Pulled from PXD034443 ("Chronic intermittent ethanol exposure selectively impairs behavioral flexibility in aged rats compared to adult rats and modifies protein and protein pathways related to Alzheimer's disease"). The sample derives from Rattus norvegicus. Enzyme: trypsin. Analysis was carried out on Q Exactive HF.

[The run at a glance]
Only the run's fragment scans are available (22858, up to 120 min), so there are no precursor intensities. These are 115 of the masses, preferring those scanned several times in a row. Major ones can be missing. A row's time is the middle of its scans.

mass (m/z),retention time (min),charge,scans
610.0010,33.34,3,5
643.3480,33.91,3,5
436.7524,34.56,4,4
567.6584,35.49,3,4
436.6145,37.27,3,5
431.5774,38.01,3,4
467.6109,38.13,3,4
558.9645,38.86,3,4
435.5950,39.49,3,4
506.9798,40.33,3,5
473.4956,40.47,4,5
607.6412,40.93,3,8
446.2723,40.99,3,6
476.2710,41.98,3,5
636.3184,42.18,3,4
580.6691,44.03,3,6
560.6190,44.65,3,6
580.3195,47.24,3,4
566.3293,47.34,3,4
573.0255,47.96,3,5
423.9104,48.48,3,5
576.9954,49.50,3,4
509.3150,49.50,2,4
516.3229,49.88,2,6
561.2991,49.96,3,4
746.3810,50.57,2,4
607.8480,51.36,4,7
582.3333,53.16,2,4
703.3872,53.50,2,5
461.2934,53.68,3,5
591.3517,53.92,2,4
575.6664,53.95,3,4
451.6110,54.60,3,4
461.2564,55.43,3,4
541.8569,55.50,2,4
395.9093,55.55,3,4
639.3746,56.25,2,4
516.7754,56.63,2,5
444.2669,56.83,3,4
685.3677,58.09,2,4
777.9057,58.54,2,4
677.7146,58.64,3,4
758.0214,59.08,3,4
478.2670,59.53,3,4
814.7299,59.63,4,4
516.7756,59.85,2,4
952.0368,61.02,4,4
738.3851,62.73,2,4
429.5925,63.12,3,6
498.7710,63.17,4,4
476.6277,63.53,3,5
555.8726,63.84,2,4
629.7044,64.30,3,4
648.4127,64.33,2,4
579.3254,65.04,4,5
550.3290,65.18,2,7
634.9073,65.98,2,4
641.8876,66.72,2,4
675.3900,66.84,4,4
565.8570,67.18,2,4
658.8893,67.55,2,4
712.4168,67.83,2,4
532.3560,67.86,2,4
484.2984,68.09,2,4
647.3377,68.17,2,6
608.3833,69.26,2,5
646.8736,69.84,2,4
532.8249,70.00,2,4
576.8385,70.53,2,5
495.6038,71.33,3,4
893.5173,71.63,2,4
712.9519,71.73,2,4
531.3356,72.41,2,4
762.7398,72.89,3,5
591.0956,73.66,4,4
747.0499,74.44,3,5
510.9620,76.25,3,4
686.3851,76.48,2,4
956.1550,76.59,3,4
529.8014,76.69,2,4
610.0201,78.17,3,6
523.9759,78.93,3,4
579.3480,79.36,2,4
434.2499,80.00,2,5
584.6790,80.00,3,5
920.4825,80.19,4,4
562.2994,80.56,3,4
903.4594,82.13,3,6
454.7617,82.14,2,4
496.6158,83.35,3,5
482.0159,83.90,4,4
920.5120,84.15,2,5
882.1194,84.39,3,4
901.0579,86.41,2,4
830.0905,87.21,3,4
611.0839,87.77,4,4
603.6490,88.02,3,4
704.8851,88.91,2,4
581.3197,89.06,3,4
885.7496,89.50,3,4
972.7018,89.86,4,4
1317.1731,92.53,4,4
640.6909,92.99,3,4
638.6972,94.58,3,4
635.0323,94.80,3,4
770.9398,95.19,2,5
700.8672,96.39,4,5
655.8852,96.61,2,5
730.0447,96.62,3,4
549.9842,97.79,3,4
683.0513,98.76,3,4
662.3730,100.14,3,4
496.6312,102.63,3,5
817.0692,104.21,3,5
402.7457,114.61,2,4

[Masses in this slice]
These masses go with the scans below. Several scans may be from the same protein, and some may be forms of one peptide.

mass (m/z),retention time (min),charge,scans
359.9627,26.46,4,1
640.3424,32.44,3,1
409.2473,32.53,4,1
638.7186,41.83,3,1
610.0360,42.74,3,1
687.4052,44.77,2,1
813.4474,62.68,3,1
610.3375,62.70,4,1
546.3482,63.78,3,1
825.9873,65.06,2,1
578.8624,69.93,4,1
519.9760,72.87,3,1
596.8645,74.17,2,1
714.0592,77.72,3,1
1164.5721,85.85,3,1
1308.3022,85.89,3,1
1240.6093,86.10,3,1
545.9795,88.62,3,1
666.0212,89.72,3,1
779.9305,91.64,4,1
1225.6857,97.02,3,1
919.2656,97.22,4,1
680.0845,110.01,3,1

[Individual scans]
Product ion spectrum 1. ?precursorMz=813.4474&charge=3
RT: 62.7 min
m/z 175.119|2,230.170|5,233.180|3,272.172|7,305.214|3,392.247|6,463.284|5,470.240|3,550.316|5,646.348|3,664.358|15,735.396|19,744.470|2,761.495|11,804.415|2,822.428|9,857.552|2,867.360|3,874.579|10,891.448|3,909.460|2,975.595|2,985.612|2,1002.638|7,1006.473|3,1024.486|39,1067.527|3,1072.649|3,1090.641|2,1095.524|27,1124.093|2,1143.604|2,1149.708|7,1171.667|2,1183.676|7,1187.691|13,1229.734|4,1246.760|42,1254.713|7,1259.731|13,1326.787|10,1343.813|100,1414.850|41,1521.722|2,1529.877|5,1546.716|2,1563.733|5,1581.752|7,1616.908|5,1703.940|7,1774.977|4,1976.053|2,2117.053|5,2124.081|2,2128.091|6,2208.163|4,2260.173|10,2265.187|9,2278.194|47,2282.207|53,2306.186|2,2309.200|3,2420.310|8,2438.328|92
Hits:
1. [+304.2071]-SASNASSDAPPFQLGK[+304.2071]PR | 99%
Interpreted peaks:
175.119 → y1
272.172 → y2
305.214 → tag ion
392.247 → b1
463.284 → b2
470.240 → internal-PPFQ
550.316 → b3
646.348 → b4-18
664.358 → b4
735.396 → b5
744.470 → y4-17
761.495 → y4
804.415 → b6-18
822.428 → b6
857.552 → y5-17
874.579 → y5
891.448 → b7-18
909.460 → b7
975.595 → internal-PFQLGK[+304.2071]
985.612 → y6-17
1002.638 → y6
1006.473 → b8-18
1024.486 → b8
1067.527 → a9
1095.524 → b9
1124.093 → b17-17^2
1149.708 → y7
1229.734 → y8-17
1246.760 → y8
1326.787 → y9-17
1343.813 → y9
1414.850 → y10
1529.877 → y11
1616.908 → y12
1703.940 → y13
1774.977 → y14
1976.053 → y16
2438.328 → parent

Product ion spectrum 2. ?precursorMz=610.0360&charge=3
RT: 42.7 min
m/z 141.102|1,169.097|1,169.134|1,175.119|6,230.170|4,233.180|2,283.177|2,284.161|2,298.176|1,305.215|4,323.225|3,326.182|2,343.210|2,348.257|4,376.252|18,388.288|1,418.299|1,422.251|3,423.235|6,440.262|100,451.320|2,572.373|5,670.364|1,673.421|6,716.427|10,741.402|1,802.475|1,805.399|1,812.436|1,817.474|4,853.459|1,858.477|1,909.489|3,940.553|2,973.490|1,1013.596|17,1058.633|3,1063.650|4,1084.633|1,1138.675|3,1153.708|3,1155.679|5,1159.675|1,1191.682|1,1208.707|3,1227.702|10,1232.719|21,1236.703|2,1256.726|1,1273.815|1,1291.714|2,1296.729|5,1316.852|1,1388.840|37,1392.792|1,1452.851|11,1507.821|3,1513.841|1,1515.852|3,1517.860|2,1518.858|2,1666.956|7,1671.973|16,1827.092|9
Hits:
1. [+304.2071]-APVTPAK[+304.2071]DPPAR | 99%
Interpreted peaks:
141.102 → internal-PA-28
169.097 → internal-PA
175.119 → y1
298.176 → internal-PVT
305.215 → tag ion
326.182 → y3-17
343.210 → y3
348.257 → a1
376.252 → b1
422.251 → y4-18
423.235 → y4-17
440.262 → y4
572.373 → b3
673.421 → b4
716.427 → internal-PAK[+304.2071]D
1058.633 → y7
1155.679 → y8
1256.726 → y9
1273.815 → b7
1388.840 → b8
1452.851 → y11

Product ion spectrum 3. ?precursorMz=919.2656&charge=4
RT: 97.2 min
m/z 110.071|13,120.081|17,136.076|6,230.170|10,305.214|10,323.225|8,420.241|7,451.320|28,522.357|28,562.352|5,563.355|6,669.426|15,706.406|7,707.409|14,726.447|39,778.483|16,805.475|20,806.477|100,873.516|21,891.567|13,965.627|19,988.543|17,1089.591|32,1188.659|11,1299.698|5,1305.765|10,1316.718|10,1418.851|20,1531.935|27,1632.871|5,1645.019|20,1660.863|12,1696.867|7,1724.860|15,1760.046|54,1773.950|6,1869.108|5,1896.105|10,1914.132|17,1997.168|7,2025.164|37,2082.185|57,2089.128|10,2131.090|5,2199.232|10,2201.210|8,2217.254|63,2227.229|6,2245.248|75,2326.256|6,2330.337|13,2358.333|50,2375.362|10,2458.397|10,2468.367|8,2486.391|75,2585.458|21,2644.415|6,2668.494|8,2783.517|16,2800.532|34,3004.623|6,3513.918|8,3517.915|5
Hits:
1. [+304.2071]-DLK[+304.2071]PENLLIDHQGYIQVTDFGFAK[+304.2071] | 99%
Interpreted peaks:
110.071 → imm. H
120.081 → imm. F
136.076 → imm. Y
305.214 → tag ion
420.241 → b1
451.320 → y1
522.357 → y2
669.426 → y3
706.406 → y10-18^2
726.447 → y4
873.516 → y5
965.627 → b3
988.543 → y6
1089.591 → y7
1188.659 → y8
1299.698 → y9-17
1305.765 → b6
1316.718 → y9
1418.851 → b7
1531.935 → b8
1632.871 → y12-17
1645.019 → b9
1760.046 → b10
1997.168 → a12
2025.164 → b12
2082.185 → b13
2217.254 → a14
2227.229 → b14-18
2245.248 → b14
2330.337 → a15
2358.333 → b15
2458.397 → a16
2468.367 → b16-18
2486.391 → b16
2585.458 → b17
2668.494 → b18-18
2783.517 → b19-18

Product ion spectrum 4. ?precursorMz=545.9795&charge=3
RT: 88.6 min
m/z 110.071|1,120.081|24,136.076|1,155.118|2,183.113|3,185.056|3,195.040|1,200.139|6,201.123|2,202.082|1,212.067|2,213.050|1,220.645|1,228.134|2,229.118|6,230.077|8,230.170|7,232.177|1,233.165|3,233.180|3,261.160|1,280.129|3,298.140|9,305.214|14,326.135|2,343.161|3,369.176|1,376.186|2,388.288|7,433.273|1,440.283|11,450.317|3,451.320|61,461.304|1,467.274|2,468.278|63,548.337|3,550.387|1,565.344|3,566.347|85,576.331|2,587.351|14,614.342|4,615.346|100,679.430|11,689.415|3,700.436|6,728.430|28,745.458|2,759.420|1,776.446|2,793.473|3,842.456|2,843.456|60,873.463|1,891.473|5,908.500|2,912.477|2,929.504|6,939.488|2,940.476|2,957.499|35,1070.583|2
Hits:
1. [+304.2071]-YFLDNLDK[+304.2071] | 99%
Interpreted peaks:
120.081 → imm. F
136.076 → imm. Y
200.139 → internal-NL-28
201.123 → internal-LD-28
202.082 → internal-DN-28
228.134 → internal-NL
229.118 → internal-LD
230.077 → internal-DN
233.165 → internal-FL-28
261.160 → internal-FL
305.214 → tag ion
343.161 → internal-LDN
376.186 → internal-FLD
440.283 → a1
451.320 → y1
468.278 → b1
548.337 → y2-18
566.347 → y2
587.351 → a2
615.346 → b2
679.430 → y3
700.436 → a3
728.430 → b3
776.446 → y4-17
793.473 → y4
843.456 → b4
891.473 → y5-17
908.500 → y5
929.504 → a5
939.488 → b5-18
940.476 → b5-17
957.499 → b5
1070.583 → b6

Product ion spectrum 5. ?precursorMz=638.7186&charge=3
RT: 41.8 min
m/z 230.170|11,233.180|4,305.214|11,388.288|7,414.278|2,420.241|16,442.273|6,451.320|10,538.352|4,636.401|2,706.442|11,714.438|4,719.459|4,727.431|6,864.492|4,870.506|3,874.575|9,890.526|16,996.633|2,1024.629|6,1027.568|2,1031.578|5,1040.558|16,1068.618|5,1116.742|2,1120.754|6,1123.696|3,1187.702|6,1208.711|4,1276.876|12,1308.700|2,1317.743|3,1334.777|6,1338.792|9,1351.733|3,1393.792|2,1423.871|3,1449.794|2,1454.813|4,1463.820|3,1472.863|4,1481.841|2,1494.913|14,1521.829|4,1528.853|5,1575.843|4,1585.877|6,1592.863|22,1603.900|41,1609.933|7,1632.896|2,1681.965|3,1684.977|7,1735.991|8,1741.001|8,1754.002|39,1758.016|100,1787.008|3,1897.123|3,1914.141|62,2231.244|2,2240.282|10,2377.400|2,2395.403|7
Hits:
1. [+304.2071]-N[+0.9840]ATK[+304.2071]PSPASK[+304.2071] | 55%
Interpreted peaks:
305.214 → tag ion
420.241 → b1
451.320 → y1
538.352 → y2
706.442 → y4
890.526 → y6
996.633 → a4
1024.629 → b4
1208.711 → b6
1423.871 → y8
1494.913 → y9
1914.141 → parent

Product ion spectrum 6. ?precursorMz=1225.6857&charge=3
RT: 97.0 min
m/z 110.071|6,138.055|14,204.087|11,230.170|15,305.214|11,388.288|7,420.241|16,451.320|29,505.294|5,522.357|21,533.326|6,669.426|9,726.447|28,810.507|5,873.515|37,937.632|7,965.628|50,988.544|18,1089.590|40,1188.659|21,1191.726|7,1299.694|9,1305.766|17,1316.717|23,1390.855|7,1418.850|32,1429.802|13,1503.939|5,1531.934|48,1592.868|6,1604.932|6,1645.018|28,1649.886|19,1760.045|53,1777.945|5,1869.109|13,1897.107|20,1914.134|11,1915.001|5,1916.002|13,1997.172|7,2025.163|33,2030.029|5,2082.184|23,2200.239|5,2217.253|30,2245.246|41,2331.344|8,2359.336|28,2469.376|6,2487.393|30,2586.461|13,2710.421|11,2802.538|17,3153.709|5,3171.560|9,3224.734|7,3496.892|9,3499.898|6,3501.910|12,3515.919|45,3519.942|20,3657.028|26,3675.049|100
Hits:
1. [+304.2071]-DLK[+304.2071]PENLLIDHQGYIQVTDFGFAK[+304.2071] via the M+1 peak | 99%
Interpreted peaks:
110.071 → imm. H
305.214 → tag ion
420.241 → b1
451.320 → y1
522.357 → y2
533.326 → b2
669.426 → y3
726.447 → y4
873.515 → y5
937.632 → a3
965.628 → b3
988.544 → y6
1089.590 → y7
1188.659 → y8
1191.726 → b5
1299.694 → y9-17
1305.766 → b6
1316.717 → y9
1390.855 → a7
1418.850 → b7
1429.802 → y10
1503.939 → a8
1531.934 → b8
1592.868 → y11
1645.018 → b9
1649.886 → y12
1760.045 → b10
1777.945 → y13
1869.109 → a11
1897.107 → b11
1915.001 → y14
1916.002 → y14 isotope
1997.172 → a12
2025.163 → b12
2030.029 → y15
2082.184 → b13
2217.253 → a14
2245.246 → b14
2469.376 → b16-17

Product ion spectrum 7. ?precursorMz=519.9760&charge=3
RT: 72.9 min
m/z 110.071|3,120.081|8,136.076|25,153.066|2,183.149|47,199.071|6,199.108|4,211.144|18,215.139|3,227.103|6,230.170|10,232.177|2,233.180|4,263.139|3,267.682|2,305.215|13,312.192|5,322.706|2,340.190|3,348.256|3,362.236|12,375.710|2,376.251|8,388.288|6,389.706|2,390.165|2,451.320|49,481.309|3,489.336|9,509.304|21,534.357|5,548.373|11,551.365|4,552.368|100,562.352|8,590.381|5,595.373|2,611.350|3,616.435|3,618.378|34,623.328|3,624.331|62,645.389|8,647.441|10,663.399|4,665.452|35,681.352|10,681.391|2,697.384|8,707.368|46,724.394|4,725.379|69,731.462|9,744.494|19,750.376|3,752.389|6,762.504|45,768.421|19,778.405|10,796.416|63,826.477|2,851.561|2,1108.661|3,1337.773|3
Hits:
1. [+304.2071]-GFDTAPLTK[+304.2071] | 99%
Interpreted peaks:
120.081 → imm. F
183.149 → internal-PL-28
211.144 → internal-PL
215.139 → internal-LT
267.682 → y2-18^2
305.215 → tag ion
312.192 → internal-PLT
362.236 → b1
451.320 → y1
481.309 → a2
509.304 → b2
534.357 → y2-18
552.368 → y2
624.331 → b3
647.441 → y3-18
665.452 → y3
697.384 → a4
707.368 → b4-18
725.379 → b4
744.494 → y4-18
762.504 → y4
768.421 → a5
778.405 → b5-18
796.416 → b5

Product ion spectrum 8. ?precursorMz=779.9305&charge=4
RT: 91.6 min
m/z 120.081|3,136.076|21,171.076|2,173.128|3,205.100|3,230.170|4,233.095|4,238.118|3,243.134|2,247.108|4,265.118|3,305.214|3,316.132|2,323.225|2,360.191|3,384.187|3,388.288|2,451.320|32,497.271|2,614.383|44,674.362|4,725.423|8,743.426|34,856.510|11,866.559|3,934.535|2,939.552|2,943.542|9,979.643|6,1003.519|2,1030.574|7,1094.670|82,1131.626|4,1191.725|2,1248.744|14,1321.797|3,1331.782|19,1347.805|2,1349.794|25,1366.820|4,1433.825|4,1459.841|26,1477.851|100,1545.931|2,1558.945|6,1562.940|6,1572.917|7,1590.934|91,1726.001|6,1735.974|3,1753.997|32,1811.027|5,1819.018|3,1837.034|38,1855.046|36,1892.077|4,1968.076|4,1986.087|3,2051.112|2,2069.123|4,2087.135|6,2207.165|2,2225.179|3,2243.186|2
Hits:
1. [+304.2071]-K[+304.2071]EIDPGTQLYTMTSSLEYK[+304.2071] | 99%
Interpreted peaks:
136.076 → imm. Y
205.100 → internal-TM-28
233.095 → internal-TM
243.134 → internal-EI
247.108 → internal-YT-18
265.118 → internal-YT
305.214 → tag ion
384.187 → internal-PGTQ
451.320 → y1
497.271 → internal-PGTQL
614.383 → y2
743.426 → y3
856.510 → y4
866.559 → b2
943.542 → y5
979.643 → b3
1030.574 → y6
1094.670 → b4
1131.626 → y7
1191.725 → b5
1248.744 → b6
1321.797 → a7
1331.782 → b7-18
1349.794 → b7
1459.841 → b8-18
1477.851 → b8
1562.940 → a9
1572.917 → b9-18
1590.934 → b9
1726.001 → a10
1735.974 → b10-18
1753.997 → b10
1837.034 → b11-18
1855.046 → b11
1968.076 → b12-18
1986.087 → b12
2069.123 → b13-18
2087.135 → b13
2243.186 → b15-18

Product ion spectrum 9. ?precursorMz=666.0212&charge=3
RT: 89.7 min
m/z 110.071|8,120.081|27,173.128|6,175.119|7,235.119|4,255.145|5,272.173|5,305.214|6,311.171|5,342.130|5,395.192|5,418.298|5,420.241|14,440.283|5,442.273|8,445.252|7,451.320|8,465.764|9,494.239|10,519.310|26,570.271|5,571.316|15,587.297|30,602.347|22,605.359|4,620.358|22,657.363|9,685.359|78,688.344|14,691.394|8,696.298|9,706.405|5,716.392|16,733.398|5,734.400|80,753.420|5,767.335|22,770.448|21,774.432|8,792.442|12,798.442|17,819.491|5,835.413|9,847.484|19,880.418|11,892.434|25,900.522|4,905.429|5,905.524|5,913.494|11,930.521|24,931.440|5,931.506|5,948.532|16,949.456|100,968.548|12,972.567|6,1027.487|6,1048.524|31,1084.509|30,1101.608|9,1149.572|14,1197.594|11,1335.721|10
Hits:
1. [+304.2071]-DVTNLTVGGFTPMSPR | 99%
Interpreted peaks:
120.081 → imm. F
175.119 → y1
255.145 → y2-17
272.173 → y2
305.214 → tag ion
420.241 → b1
519.310 → b2
570.271 → y5-17
587.297 → y5
602.347 → b3-18
620.358 → b3
688.344 → y6
706.405 → a4
716.392 → b4-18
734.400 → b4
819.491 → a5
835.413 → y7
847.484 → b5
892.434 → y8
930.521 → b6-18
931.440 → y9-18
931.506 → b6-17
948.532 → b6
949.456 → y9
1048.524 → y10
1149.572 → y11

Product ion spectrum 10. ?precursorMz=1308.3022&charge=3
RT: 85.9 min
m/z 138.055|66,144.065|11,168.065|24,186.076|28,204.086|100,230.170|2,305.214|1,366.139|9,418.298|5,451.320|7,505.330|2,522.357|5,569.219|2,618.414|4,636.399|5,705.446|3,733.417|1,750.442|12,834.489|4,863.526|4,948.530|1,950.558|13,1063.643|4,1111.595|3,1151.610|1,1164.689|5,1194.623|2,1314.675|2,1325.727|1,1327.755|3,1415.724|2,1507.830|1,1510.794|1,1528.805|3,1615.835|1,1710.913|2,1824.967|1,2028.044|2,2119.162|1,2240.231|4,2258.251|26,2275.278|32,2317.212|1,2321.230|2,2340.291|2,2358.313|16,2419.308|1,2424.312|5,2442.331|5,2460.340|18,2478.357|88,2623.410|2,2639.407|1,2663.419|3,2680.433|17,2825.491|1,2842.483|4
Hits:
1. [+304.2071]-LSLSENYTLSINNAK[+304.2071] plus an N-glycan near 1648 Da; its composition is open | 90%
Interpreted peaks:
138.055 → ox HexNAc fragment
144.065 → ox HexNAc fragment
168.065 → ox HexNAc-2H2O
186.076 → ox HexNAc-H2O
204.086 → ox HexNAc
305.214 → tag ion
366.139 → ox HexHexNAc
418.298 → b1
451.320 → y1
505.330 → b2
522.357 → y2
618.414 → b3
636.399 → y3
705.446 → b4
733.417 → y4-17
750.442 → y4
834.489 → b5
863.526 → y5
948.530 → b6
950.558 → y6
1063.643 → y7
1111.595 → b7
1164.689 → y8
1194.623 → b8-18
1325.727 → b9
1327.755 → y9
1507.830 → b11-18
1824.967 → b14
2275.278 → Y0
2478.357 → Y1

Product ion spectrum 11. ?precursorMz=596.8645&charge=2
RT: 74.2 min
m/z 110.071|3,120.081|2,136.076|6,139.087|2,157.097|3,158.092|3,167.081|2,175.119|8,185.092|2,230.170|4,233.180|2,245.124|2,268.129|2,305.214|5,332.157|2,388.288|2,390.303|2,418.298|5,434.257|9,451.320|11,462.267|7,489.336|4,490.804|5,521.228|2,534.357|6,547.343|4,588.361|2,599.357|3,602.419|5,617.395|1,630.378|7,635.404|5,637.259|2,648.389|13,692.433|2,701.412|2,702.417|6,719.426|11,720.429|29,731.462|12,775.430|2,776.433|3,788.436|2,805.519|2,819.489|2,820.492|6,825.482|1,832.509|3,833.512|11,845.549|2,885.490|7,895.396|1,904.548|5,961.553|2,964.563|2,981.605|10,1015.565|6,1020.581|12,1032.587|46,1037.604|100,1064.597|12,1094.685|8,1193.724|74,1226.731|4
Hits:
1. [+304.2071]-LALELSSR | 75%
2. [+304.2071]-LAIELSSR | 15%
Interpreted peaks under the best match:
158.092 → y1-17
175.119 → y1
245.124 → y2-17
305.214 → tag ion
332.157 → y3-17
390.303 → a1
418.298 → b1
462.267 → y4
489.336 → b2
602.419 → b3
731.462 → b4
775.430 → y7

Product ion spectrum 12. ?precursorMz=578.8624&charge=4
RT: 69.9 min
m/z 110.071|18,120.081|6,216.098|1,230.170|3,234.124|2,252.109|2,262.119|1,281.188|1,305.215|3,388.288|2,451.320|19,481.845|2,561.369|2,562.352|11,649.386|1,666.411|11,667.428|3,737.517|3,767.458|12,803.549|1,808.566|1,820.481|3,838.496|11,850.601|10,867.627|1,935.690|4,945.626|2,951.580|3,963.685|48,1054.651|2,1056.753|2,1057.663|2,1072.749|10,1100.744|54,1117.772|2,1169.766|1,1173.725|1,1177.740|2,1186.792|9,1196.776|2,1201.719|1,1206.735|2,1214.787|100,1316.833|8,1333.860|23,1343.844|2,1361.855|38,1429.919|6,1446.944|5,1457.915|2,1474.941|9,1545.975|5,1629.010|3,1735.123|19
Hits:
1. [+304.2071]-K[+304.2071]LLHNFLATSQK[+304.2071] | 99%
Interpreted peaks:
110.071 → imm. H
120.081 → imm. F
216.098 → internal-SQ
234.124 → internal-NF-28
252.109 → internal-HN
262.119 → internal-NF
305.215 → tag ion
451.320 → y1
561.369 → y2-18
562.352 → y2-17
649.386 → y3-17
666.411 → y3
737.517 → b1
767.458 → y4
820.481 → y5-18
838.496 → y5
850.601 → b2
935.690 → a3
951.580 → y6
963.685 → b3
1072.749 → a4
1100.744 → b4
1186.792 → a5
1196.776 → b5-18
1214.787 → b5
1333.860 → a6
1343.844 → b6-18
1361.855 → b6
1446.944 → a7
1457.915 → b7-17
1474.941 → b7
1545.975 → b8
1629.010 → b9-18

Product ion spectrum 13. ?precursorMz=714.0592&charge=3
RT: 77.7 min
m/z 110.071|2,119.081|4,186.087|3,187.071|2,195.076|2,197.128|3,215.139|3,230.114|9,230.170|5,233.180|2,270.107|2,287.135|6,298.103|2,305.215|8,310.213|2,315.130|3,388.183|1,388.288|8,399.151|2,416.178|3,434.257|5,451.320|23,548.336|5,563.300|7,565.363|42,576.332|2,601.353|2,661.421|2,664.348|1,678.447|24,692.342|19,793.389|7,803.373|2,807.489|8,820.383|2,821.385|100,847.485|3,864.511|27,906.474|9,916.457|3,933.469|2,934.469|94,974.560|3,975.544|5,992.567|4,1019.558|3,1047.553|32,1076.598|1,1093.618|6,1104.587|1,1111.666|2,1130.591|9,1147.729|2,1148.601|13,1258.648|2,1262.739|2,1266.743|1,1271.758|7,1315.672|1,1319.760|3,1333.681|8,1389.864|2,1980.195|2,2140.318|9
Hits:
1. [+304.2071]-EEEELITQGELNK[+304.2071] | 99%
Interpreted peaks:
186.087 → internal-QG
187.071 → internal-GE
197.128 → internal-IT-18
215.139 → internal-IT
230.114 → internal-TQ
287.135 → internal-TQG
305.215 → tag ion
315.130 → internal-QGE
416.178 → internal-TQGE
434.257 → b1
451.320 → y1
548.336 → y2-17
563.300 → b2
565.363 → y2
661.421 → y3-17
664.348 → a3
678.447 → y3
692.342 → b3
793.389 → a4
803.373 → b4-18
807.489 → y4
821.385 → b4
847.485 → y5-17
864.511 → y5
906.474 → a5
916.457 → b5-18
934.469 → b5
974.560 → y6-18
975.544 → y6-17
992.567 → y6
1019.558 → a6
1047.553 → b6
1076.598 → y7-17
1093.618 → y7
1130.591 → b7-18
1148.601 → b7
1258.648 → b8-18
1315.672 → b9-18
1333.681 → b9

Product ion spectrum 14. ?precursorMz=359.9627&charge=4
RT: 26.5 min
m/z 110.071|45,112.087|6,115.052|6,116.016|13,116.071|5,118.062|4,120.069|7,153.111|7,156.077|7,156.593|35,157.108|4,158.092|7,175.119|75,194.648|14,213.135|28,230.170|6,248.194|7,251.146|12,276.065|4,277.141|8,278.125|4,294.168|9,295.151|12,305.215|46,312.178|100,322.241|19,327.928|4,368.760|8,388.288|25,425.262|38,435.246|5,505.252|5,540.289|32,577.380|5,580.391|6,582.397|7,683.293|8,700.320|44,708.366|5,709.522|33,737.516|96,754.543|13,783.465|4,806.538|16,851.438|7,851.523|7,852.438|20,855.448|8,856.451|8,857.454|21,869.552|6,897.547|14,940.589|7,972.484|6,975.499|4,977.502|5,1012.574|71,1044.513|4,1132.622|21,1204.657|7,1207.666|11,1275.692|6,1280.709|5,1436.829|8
Hits: none found

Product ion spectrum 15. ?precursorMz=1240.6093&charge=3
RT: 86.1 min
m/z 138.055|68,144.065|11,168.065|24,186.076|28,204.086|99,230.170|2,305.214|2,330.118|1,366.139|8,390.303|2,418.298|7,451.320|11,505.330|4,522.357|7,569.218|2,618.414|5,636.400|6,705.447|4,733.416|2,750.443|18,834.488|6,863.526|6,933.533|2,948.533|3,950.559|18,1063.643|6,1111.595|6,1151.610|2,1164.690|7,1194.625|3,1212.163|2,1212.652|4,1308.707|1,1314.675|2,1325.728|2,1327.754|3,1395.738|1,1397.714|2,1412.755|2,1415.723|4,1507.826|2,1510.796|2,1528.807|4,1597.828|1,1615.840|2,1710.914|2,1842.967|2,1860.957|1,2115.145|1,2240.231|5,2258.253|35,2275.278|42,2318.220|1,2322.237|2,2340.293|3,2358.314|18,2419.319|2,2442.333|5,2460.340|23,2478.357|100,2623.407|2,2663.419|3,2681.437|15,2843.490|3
Hits:
1. [+304.2071]-LSLSENYTLSINNAK[+304.2071], glycosylated (about 1445 Da of glycan, composition uncertain) | 90%
Interpreted peaks:
138.055 → ox HexNAc fragment
144.065 → ox HexNAc fragment
168.065 → ox HexNAc-2H2O
186.076 → ox HexNAc-H2O
204.086 → ox HexNAc
305.214 → tag ion
366.139 → ox HexHexNAc
390.303 → a1
418.298 → b1
451.320 → y1
505.330 → b2
522.357 → y2
618.414 → b3
636.400 → y3
705.447 → b4
733.416 → y4-17
750.443 → y4
834.488 → b5
863.526 → y5
933.533 → y6-17
948.533 → b6
950.559 → y6
1063.643 → y7
1111.595 → b7
1164.690 → y8
1194.625 → b8-18
1212.652 → b8
1308.707 → b9-17
1325.728 → b9
1327.754 → y9
1395.738 → b10-17
1412.755 → b10
1507.826 → b11-18
2275.278 → Y0
2478.357 → Y1
2681.437 → Y2
2843.490 → Y3

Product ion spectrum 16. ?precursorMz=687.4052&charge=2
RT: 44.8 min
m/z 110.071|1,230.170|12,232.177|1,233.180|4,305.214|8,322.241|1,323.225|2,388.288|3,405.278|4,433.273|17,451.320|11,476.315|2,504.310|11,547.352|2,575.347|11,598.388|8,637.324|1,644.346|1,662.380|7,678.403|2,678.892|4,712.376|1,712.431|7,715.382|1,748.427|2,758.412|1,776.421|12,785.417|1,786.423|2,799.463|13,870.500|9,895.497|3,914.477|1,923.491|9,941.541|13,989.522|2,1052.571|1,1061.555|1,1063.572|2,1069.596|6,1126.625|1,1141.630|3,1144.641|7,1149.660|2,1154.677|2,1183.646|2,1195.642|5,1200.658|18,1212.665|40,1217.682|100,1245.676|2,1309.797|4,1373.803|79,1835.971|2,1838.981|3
Hits:
1. [+304.2071]-QAASNFK[+304.2071] | 99%
Interpreted peaks:
305.214 → tag ion
405.278 → a1
433.273 → b1
451.320 → y1
476.315 → a2
504.310 → b2
547.352 → a3
575.347 → b3
598.388 → y2
662.380 → b4
678.403 → parent-18^2
678.892 → parent-17^2
712.431 → y3
748.427 → a5
758.412 → b5-18
776.421 → b5
799.463 → y4
870.500 → y5
895.497 → a6
923.491 → b6
941.541 → y6
1373.803 → parent

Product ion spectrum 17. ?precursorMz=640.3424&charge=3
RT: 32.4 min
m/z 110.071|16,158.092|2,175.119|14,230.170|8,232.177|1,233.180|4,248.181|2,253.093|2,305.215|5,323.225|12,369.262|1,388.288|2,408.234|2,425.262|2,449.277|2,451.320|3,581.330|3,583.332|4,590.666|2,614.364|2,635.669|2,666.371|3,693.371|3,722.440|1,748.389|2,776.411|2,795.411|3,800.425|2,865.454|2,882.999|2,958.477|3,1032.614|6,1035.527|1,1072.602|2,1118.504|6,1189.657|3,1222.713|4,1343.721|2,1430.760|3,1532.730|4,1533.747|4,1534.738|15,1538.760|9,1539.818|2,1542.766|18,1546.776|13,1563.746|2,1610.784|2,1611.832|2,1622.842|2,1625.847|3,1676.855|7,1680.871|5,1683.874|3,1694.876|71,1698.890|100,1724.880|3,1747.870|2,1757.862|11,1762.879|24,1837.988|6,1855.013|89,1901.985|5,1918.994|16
Hits:
1. [+304.2071]-K[+304.2071]C[+57.0215]YEM[+15.9949]ASHLR | 90%
Interpreted peaks:
110.071 → imm. H
158.092 → y1-17
175.119 → y1
305.215 → tag ion
369.262 → b1^2
408.234 → y3-17
425.262 → y3
449.277 → b2^2
583.332 → y5
666.371 → y6-64
795.411 → y7-64
958.477 → y8-64
1032.614 → a3
1118.504 → y9-64
1189.657 → b4
1343.721 → b6-64
1430.760 → b7-64

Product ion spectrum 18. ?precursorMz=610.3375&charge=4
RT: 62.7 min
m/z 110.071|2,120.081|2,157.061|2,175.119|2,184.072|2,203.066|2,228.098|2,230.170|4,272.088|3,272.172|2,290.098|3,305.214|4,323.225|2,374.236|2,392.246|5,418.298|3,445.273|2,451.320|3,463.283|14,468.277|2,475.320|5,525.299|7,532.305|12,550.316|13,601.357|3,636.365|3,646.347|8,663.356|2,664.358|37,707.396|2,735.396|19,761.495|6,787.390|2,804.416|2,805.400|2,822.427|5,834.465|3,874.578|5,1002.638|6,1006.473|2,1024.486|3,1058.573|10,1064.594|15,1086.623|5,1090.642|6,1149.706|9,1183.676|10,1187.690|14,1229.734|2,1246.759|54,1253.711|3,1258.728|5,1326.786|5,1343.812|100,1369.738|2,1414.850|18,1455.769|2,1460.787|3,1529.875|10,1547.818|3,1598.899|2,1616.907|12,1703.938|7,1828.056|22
Same neutral mass as scan 1, in a different charge state and at about the same time. Shared peaks include scan 1's y6, y7, y8, y9, y10, y11, y12 and y13.
Hits:
1. [+304.2071]-SASNASSDAPPFQLGK[+304.2071]PR | 99%
Interpreted peaks:
120.081 → imm. F
175.119 → y1
203.066 → internal-SD
272.088 → internal-SSD-18
272.172 → y2
290.098 → internal-SSD
305.214 → tag ion
392.246 → b1
445.273 → b2-18
463.283 → b2
532.305 → b3-18
550.316 → b3
636.365 → a4
646.347 → b4-18
664.358 → b4
707.396 → a5
735.396 → b5
761.495 → y4
804.416 → b6-18
805.400 → b6-17
822.427 → b6
874.578 → y5
1002.638 → y6
1006.473 → b8-18
1024.486 → b8
1149.706 → y7
1229.734 → y8-17
1246.759 → y8
1326.786 → y9-17
1343.812 → y9
1414.850 → y10
1529.875 → y11
1598.899 → y12-18
1616.907 → y12
1703.938 → y13

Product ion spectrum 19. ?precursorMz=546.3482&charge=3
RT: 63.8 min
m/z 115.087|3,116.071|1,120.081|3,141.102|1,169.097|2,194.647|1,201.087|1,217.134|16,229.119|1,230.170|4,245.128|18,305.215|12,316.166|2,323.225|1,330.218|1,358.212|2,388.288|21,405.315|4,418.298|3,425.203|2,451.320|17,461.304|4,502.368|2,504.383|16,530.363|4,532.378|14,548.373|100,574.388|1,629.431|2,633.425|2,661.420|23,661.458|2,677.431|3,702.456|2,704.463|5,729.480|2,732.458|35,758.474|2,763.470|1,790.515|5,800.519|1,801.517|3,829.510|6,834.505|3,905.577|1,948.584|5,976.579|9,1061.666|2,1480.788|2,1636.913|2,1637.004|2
Hits:
1. K[+304.2071]VEAPFIPK[+304.2071] | 95%
Interpreted peaks:
120.081 → imm. F
141.102 → internal-AP-28
169.097 → internal-AP
201.087 → internal-EA
217.134 → internal-PF-28
229.119 → internal-VE
245.128 → internal-PF
305.215 → tag ion
316.166 → internal-APF
358.212 → internal-PFI
405.315 → a1
451.320 → y1
504.383 → a2
530.363 → y2-18
532.378 → b2
548.373 → y2
633.425 → a3
661.420 → b3
661.458 → y3
704.463 → a4
732.458 → b4
790.515 → y4-18
801.517 → a5
829.510 → b5
905.577 → y5
948.584 → a6
976.579 → b6

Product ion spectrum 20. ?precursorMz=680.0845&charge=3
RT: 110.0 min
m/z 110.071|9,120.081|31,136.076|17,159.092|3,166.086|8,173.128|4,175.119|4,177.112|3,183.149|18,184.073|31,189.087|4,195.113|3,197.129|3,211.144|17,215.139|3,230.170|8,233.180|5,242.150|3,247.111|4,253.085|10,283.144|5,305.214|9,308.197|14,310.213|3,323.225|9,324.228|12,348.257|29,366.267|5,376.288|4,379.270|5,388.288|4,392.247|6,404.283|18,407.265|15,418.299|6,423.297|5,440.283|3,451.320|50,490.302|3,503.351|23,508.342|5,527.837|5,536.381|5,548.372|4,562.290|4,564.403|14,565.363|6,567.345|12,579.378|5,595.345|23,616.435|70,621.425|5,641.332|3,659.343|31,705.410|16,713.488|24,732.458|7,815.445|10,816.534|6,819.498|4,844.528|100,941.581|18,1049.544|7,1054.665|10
Hits:
1. [+304.2071]-VVLPMPILVLPPIVM[+15.9949]S | 98%
Interpreted peaks:
189.087 → y2-64
253.085 → y2
305.214 → tag ion
308.197 → internal-LPP
310.213 → internal-VLP
324.228 → internal-PIL
376.288 → a1
404.283 → b1
407.265 → internal-VLPP
423.297 → internal-PILV
503.351 → b2
536.381 → internal-PILVL
562.290 → y5
595.345 → y6-64
616.435 → b3
641.332 → y6-18
659.343 → y6
713.488 → b4
816.534 → a5
844.528 → b5
941.581 → b6
1054.665 → b7

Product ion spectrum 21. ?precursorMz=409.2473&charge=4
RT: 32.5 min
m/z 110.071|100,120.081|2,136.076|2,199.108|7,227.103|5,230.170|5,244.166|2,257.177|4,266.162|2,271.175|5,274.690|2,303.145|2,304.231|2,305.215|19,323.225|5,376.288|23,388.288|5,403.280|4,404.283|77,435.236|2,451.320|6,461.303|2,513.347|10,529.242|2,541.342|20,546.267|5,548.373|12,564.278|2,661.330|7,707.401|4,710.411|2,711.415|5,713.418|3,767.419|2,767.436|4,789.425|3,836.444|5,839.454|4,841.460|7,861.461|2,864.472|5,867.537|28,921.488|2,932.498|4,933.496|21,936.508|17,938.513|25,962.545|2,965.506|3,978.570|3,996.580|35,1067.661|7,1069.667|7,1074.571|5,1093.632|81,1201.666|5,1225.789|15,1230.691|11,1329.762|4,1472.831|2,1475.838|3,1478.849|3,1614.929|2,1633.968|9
Hits:
1. [+304.2071]-VHPEYRPK[+304.2071] | 99%
Interpreted peaks:
110.071 → imm. H
136.076 → imm. Y
199.108 → internal-PE-28
227.103 → internal-PE
271.175 → b2^2
274.690 → y2^2
305.215 → tag ion
376.288 → a1
404.283 → b1
451.320 → y1
513.347 → a2
541.342 → b2
546.267 → internal-PEYR
548.373 → y2
767.436 → b4
867.537 → y4
978.570 → y5-18
996.580 → y5
1093.632 → y6
1230.691 → y7
1633.968 → parent

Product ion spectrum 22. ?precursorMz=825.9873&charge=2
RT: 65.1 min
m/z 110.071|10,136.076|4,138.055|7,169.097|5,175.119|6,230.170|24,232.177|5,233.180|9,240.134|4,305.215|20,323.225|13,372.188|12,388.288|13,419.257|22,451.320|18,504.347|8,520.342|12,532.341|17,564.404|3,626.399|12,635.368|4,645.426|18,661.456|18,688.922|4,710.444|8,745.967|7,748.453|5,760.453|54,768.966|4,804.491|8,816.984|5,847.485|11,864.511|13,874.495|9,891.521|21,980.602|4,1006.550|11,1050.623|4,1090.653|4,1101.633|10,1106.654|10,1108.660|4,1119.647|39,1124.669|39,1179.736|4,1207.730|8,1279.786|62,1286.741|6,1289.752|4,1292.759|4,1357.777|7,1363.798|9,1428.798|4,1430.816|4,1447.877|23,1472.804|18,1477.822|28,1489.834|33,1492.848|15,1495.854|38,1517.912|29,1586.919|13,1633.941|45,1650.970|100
Hits:
1. [+304.2071]-NILDSK[+304.2071]PAAN | 99%
Interpreted peaks:
240.134 → internal-PAA
305.215 → tag ion
372.188 → y4
419.257 → b1
504.347 → a2
532.341 → b2
635.368 → internal-DSK[+304.2071]
645.426 → b3
688.922 → b7^2
748.453 → internal-LDSK[+304.2071]
760.453 → b4
804.491 → y5
816.984 → parent-18^2
847.485 → b5
874.495 → y6-17
891.521 → y6
1006.550 → y7
1279.786 → b6
1447.877 → b8
1650.970 → parent

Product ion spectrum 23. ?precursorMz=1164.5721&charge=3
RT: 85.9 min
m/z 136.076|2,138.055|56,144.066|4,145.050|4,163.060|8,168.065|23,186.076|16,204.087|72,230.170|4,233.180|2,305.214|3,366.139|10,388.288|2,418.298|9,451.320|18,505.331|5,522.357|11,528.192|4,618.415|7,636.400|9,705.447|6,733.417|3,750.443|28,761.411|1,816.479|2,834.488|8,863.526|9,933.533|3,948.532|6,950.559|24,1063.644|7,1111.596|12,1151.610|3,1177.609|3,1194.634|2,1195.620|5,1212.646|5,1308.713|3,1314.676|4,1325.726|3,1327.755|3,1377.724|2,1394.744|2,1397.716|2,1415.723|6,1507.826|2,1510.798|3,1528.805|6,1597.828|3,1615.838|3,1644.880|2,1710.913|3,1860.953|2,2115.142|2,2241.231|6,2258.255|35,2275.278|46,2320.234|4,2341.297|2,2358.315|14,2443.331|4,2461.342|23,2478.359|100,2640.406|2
Hits:
1. [+304.2071]-LSLSEN[+1216.4229]YTLSINNAK[+304.2071] | 90%
Interpreted peaks:
136.076 → imm. Y
138.055 → ox HexNAc fragment
144.066 → ox HexNAc fragment
168.065 → ox HexNAc-2H2O
186.076 → ox HexNAc-H2O
204.087 → ox HexNAc
305.214 → tag ion
366.139 → ox HexHexNAc
418.298 → b1
451.320 → y1
505.331 → b2
522.357 → y2
528.192 → ox Hex2HexNAc
618.415 → b3
636.400 → y3
705.447 → b4
733.417 → y4-17
750.443 → y4
816.479 → b5-18
834.488 → b5
863.526 → y5
933.533 → y6-17
948.532 → b6
950.559 → y6
1063.644 → y7
1111.596 → b7
1194.634 → b8-18
1195.620 → b8-17
1212.646 → b8
1325.726 → b9
1327.755 → y9
1394.744 → b10-18
1507.826 → b11-18
2275.278 → Y0
2478.359 → Y1

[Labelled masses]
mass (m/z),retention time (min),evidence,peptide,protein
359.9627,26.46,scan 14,unknown,-
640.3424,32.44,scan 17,[+304.2071]-K[+304.2071]C[+57.0215]YEM[+15.9949]ASHLR,Pfn1
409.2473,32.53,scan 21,[+304.2071]-VHPEYRPK[+304.2071],Csnk2b
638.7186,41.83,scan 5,[+304.2071]-N[+0.9840]ATK[+304.2071]PSPASK[+304.2071] (uncertain),"Sfxn5, if the peptide is right"
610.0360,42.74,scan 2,[+304.2071]-APVTPAK[+304.2071]DPPAR,"Treacher Collins Franceschetti syndrome 1, homolog (Predicted), isoform CRA_a (A6IXE0)"
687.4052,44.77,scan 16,[+304.2071]-QAASNFK[+304.2071],Csnk2b
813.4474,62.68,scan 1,[+304.2071]-SASNASSDAPPFQLGK[+304.2071]PR,Sfxn5
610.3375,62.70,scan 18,[+304.2071]-SASNASSDAPPFQLGK[+304.2071]PR,Sfxn5
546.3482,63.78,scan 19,K[+304.2071]VEAPFIPK[+304.2071],Prkacb (or a close relative)
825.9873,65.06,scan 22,[+304.2071]-NILDSK[+304.2071]PAAN,Coro1c
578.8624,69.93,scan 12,[+304.2071]-K[+304.2071]LLHNFLATSQK[+304.2071],Acot9
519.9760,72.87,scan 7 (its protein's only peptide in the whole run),[+304.2071]-GFDTAPLTK[+304.2071],Arhgef6 (rests on one peptide)
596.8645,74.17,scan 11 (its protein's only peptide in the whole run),[+304.2071]-LALELSSR (I or L uncertain),Ankrd13d (rests on one peptide)
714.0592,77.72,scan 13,[+304.2071]-EEEELITQGELNK[+304.2071],Acot9
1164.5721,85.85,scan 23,[+304.2071]-LSLSEN[+1216.4229]YTLSINNAK[+304.2071],Alcam
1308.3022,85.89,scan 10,[+304.2071]-LSLSENYTLSINNAK[+304.2071] plus an N-glycan near 1648 Da; its composition is open,Alcam
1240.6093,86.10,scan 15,[+304.2071]-LSLSENYTLSINNAK[+304.2071] plus an N-glycan near 1445 Da; its composition is open,Alcam
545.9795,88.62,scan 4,[+304.2071]-YFLDNLDK[+304.2071],Gna13
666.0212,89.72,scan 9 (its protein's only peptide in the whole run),[+304.2071]-DVTNLTVGGFTPMSPR,Supt5h (rests on one peptide)
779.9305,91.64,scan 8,[+304.2071]-K[+304.2071]EIDPGTQLYTMTSSLEYK[+304.2071],Alcam
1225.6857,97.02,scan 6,[+304.2071]-DLK[+304.2071]PENLLIDHQGYIQVTDFGFAK[+304.2071] via the M+1 peak,Prkacb
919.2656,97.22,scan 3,[+304.2071]-DLK[+304.2071]PENLLIDHQGYIQVTDFGFAK[+304.2071],Prkacb
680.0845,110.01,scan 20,[+304.2071]-VVLPMPILVLPPIVM[+15.9949]S,Sfxn5

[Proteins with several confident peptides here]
- Scans 1, 18 and 20: 2 peptides of Sideroflexin-5 (Sfxn5, Q8CFD0). These scans cover residues 16-33 and 259-274 of its 342 residues. Scan 5 may belong here too.
- Scans 3, 6 and 19: 2 peptides of cAMP-dependent protein kinase catalytic subunit beta (Prkacb, P68182). These scans cover residues 167-190 and 310-318 of its 351 residues. 1 of the peptides could also come from a close relative.
- Scans 8, 10, 15 and 23: 2 peptides of CD166 antigen (Alcam, O35112). These scans cover residues 90-104 and 190-208 of its 583 residues.
- Scans 12 and 13: 2 peptides of Acyl-CoA thioesterase 9 (Acot9, F7ETS0). These scans cover residues 64-75 and 231-243 of its 445 residues.
- Scans 16 and 21: 2 peptides of Casein kinase II subunit beta (Csnk2b, P67874). These scans cover residues 170-177 and 202-208 of its 215 residues.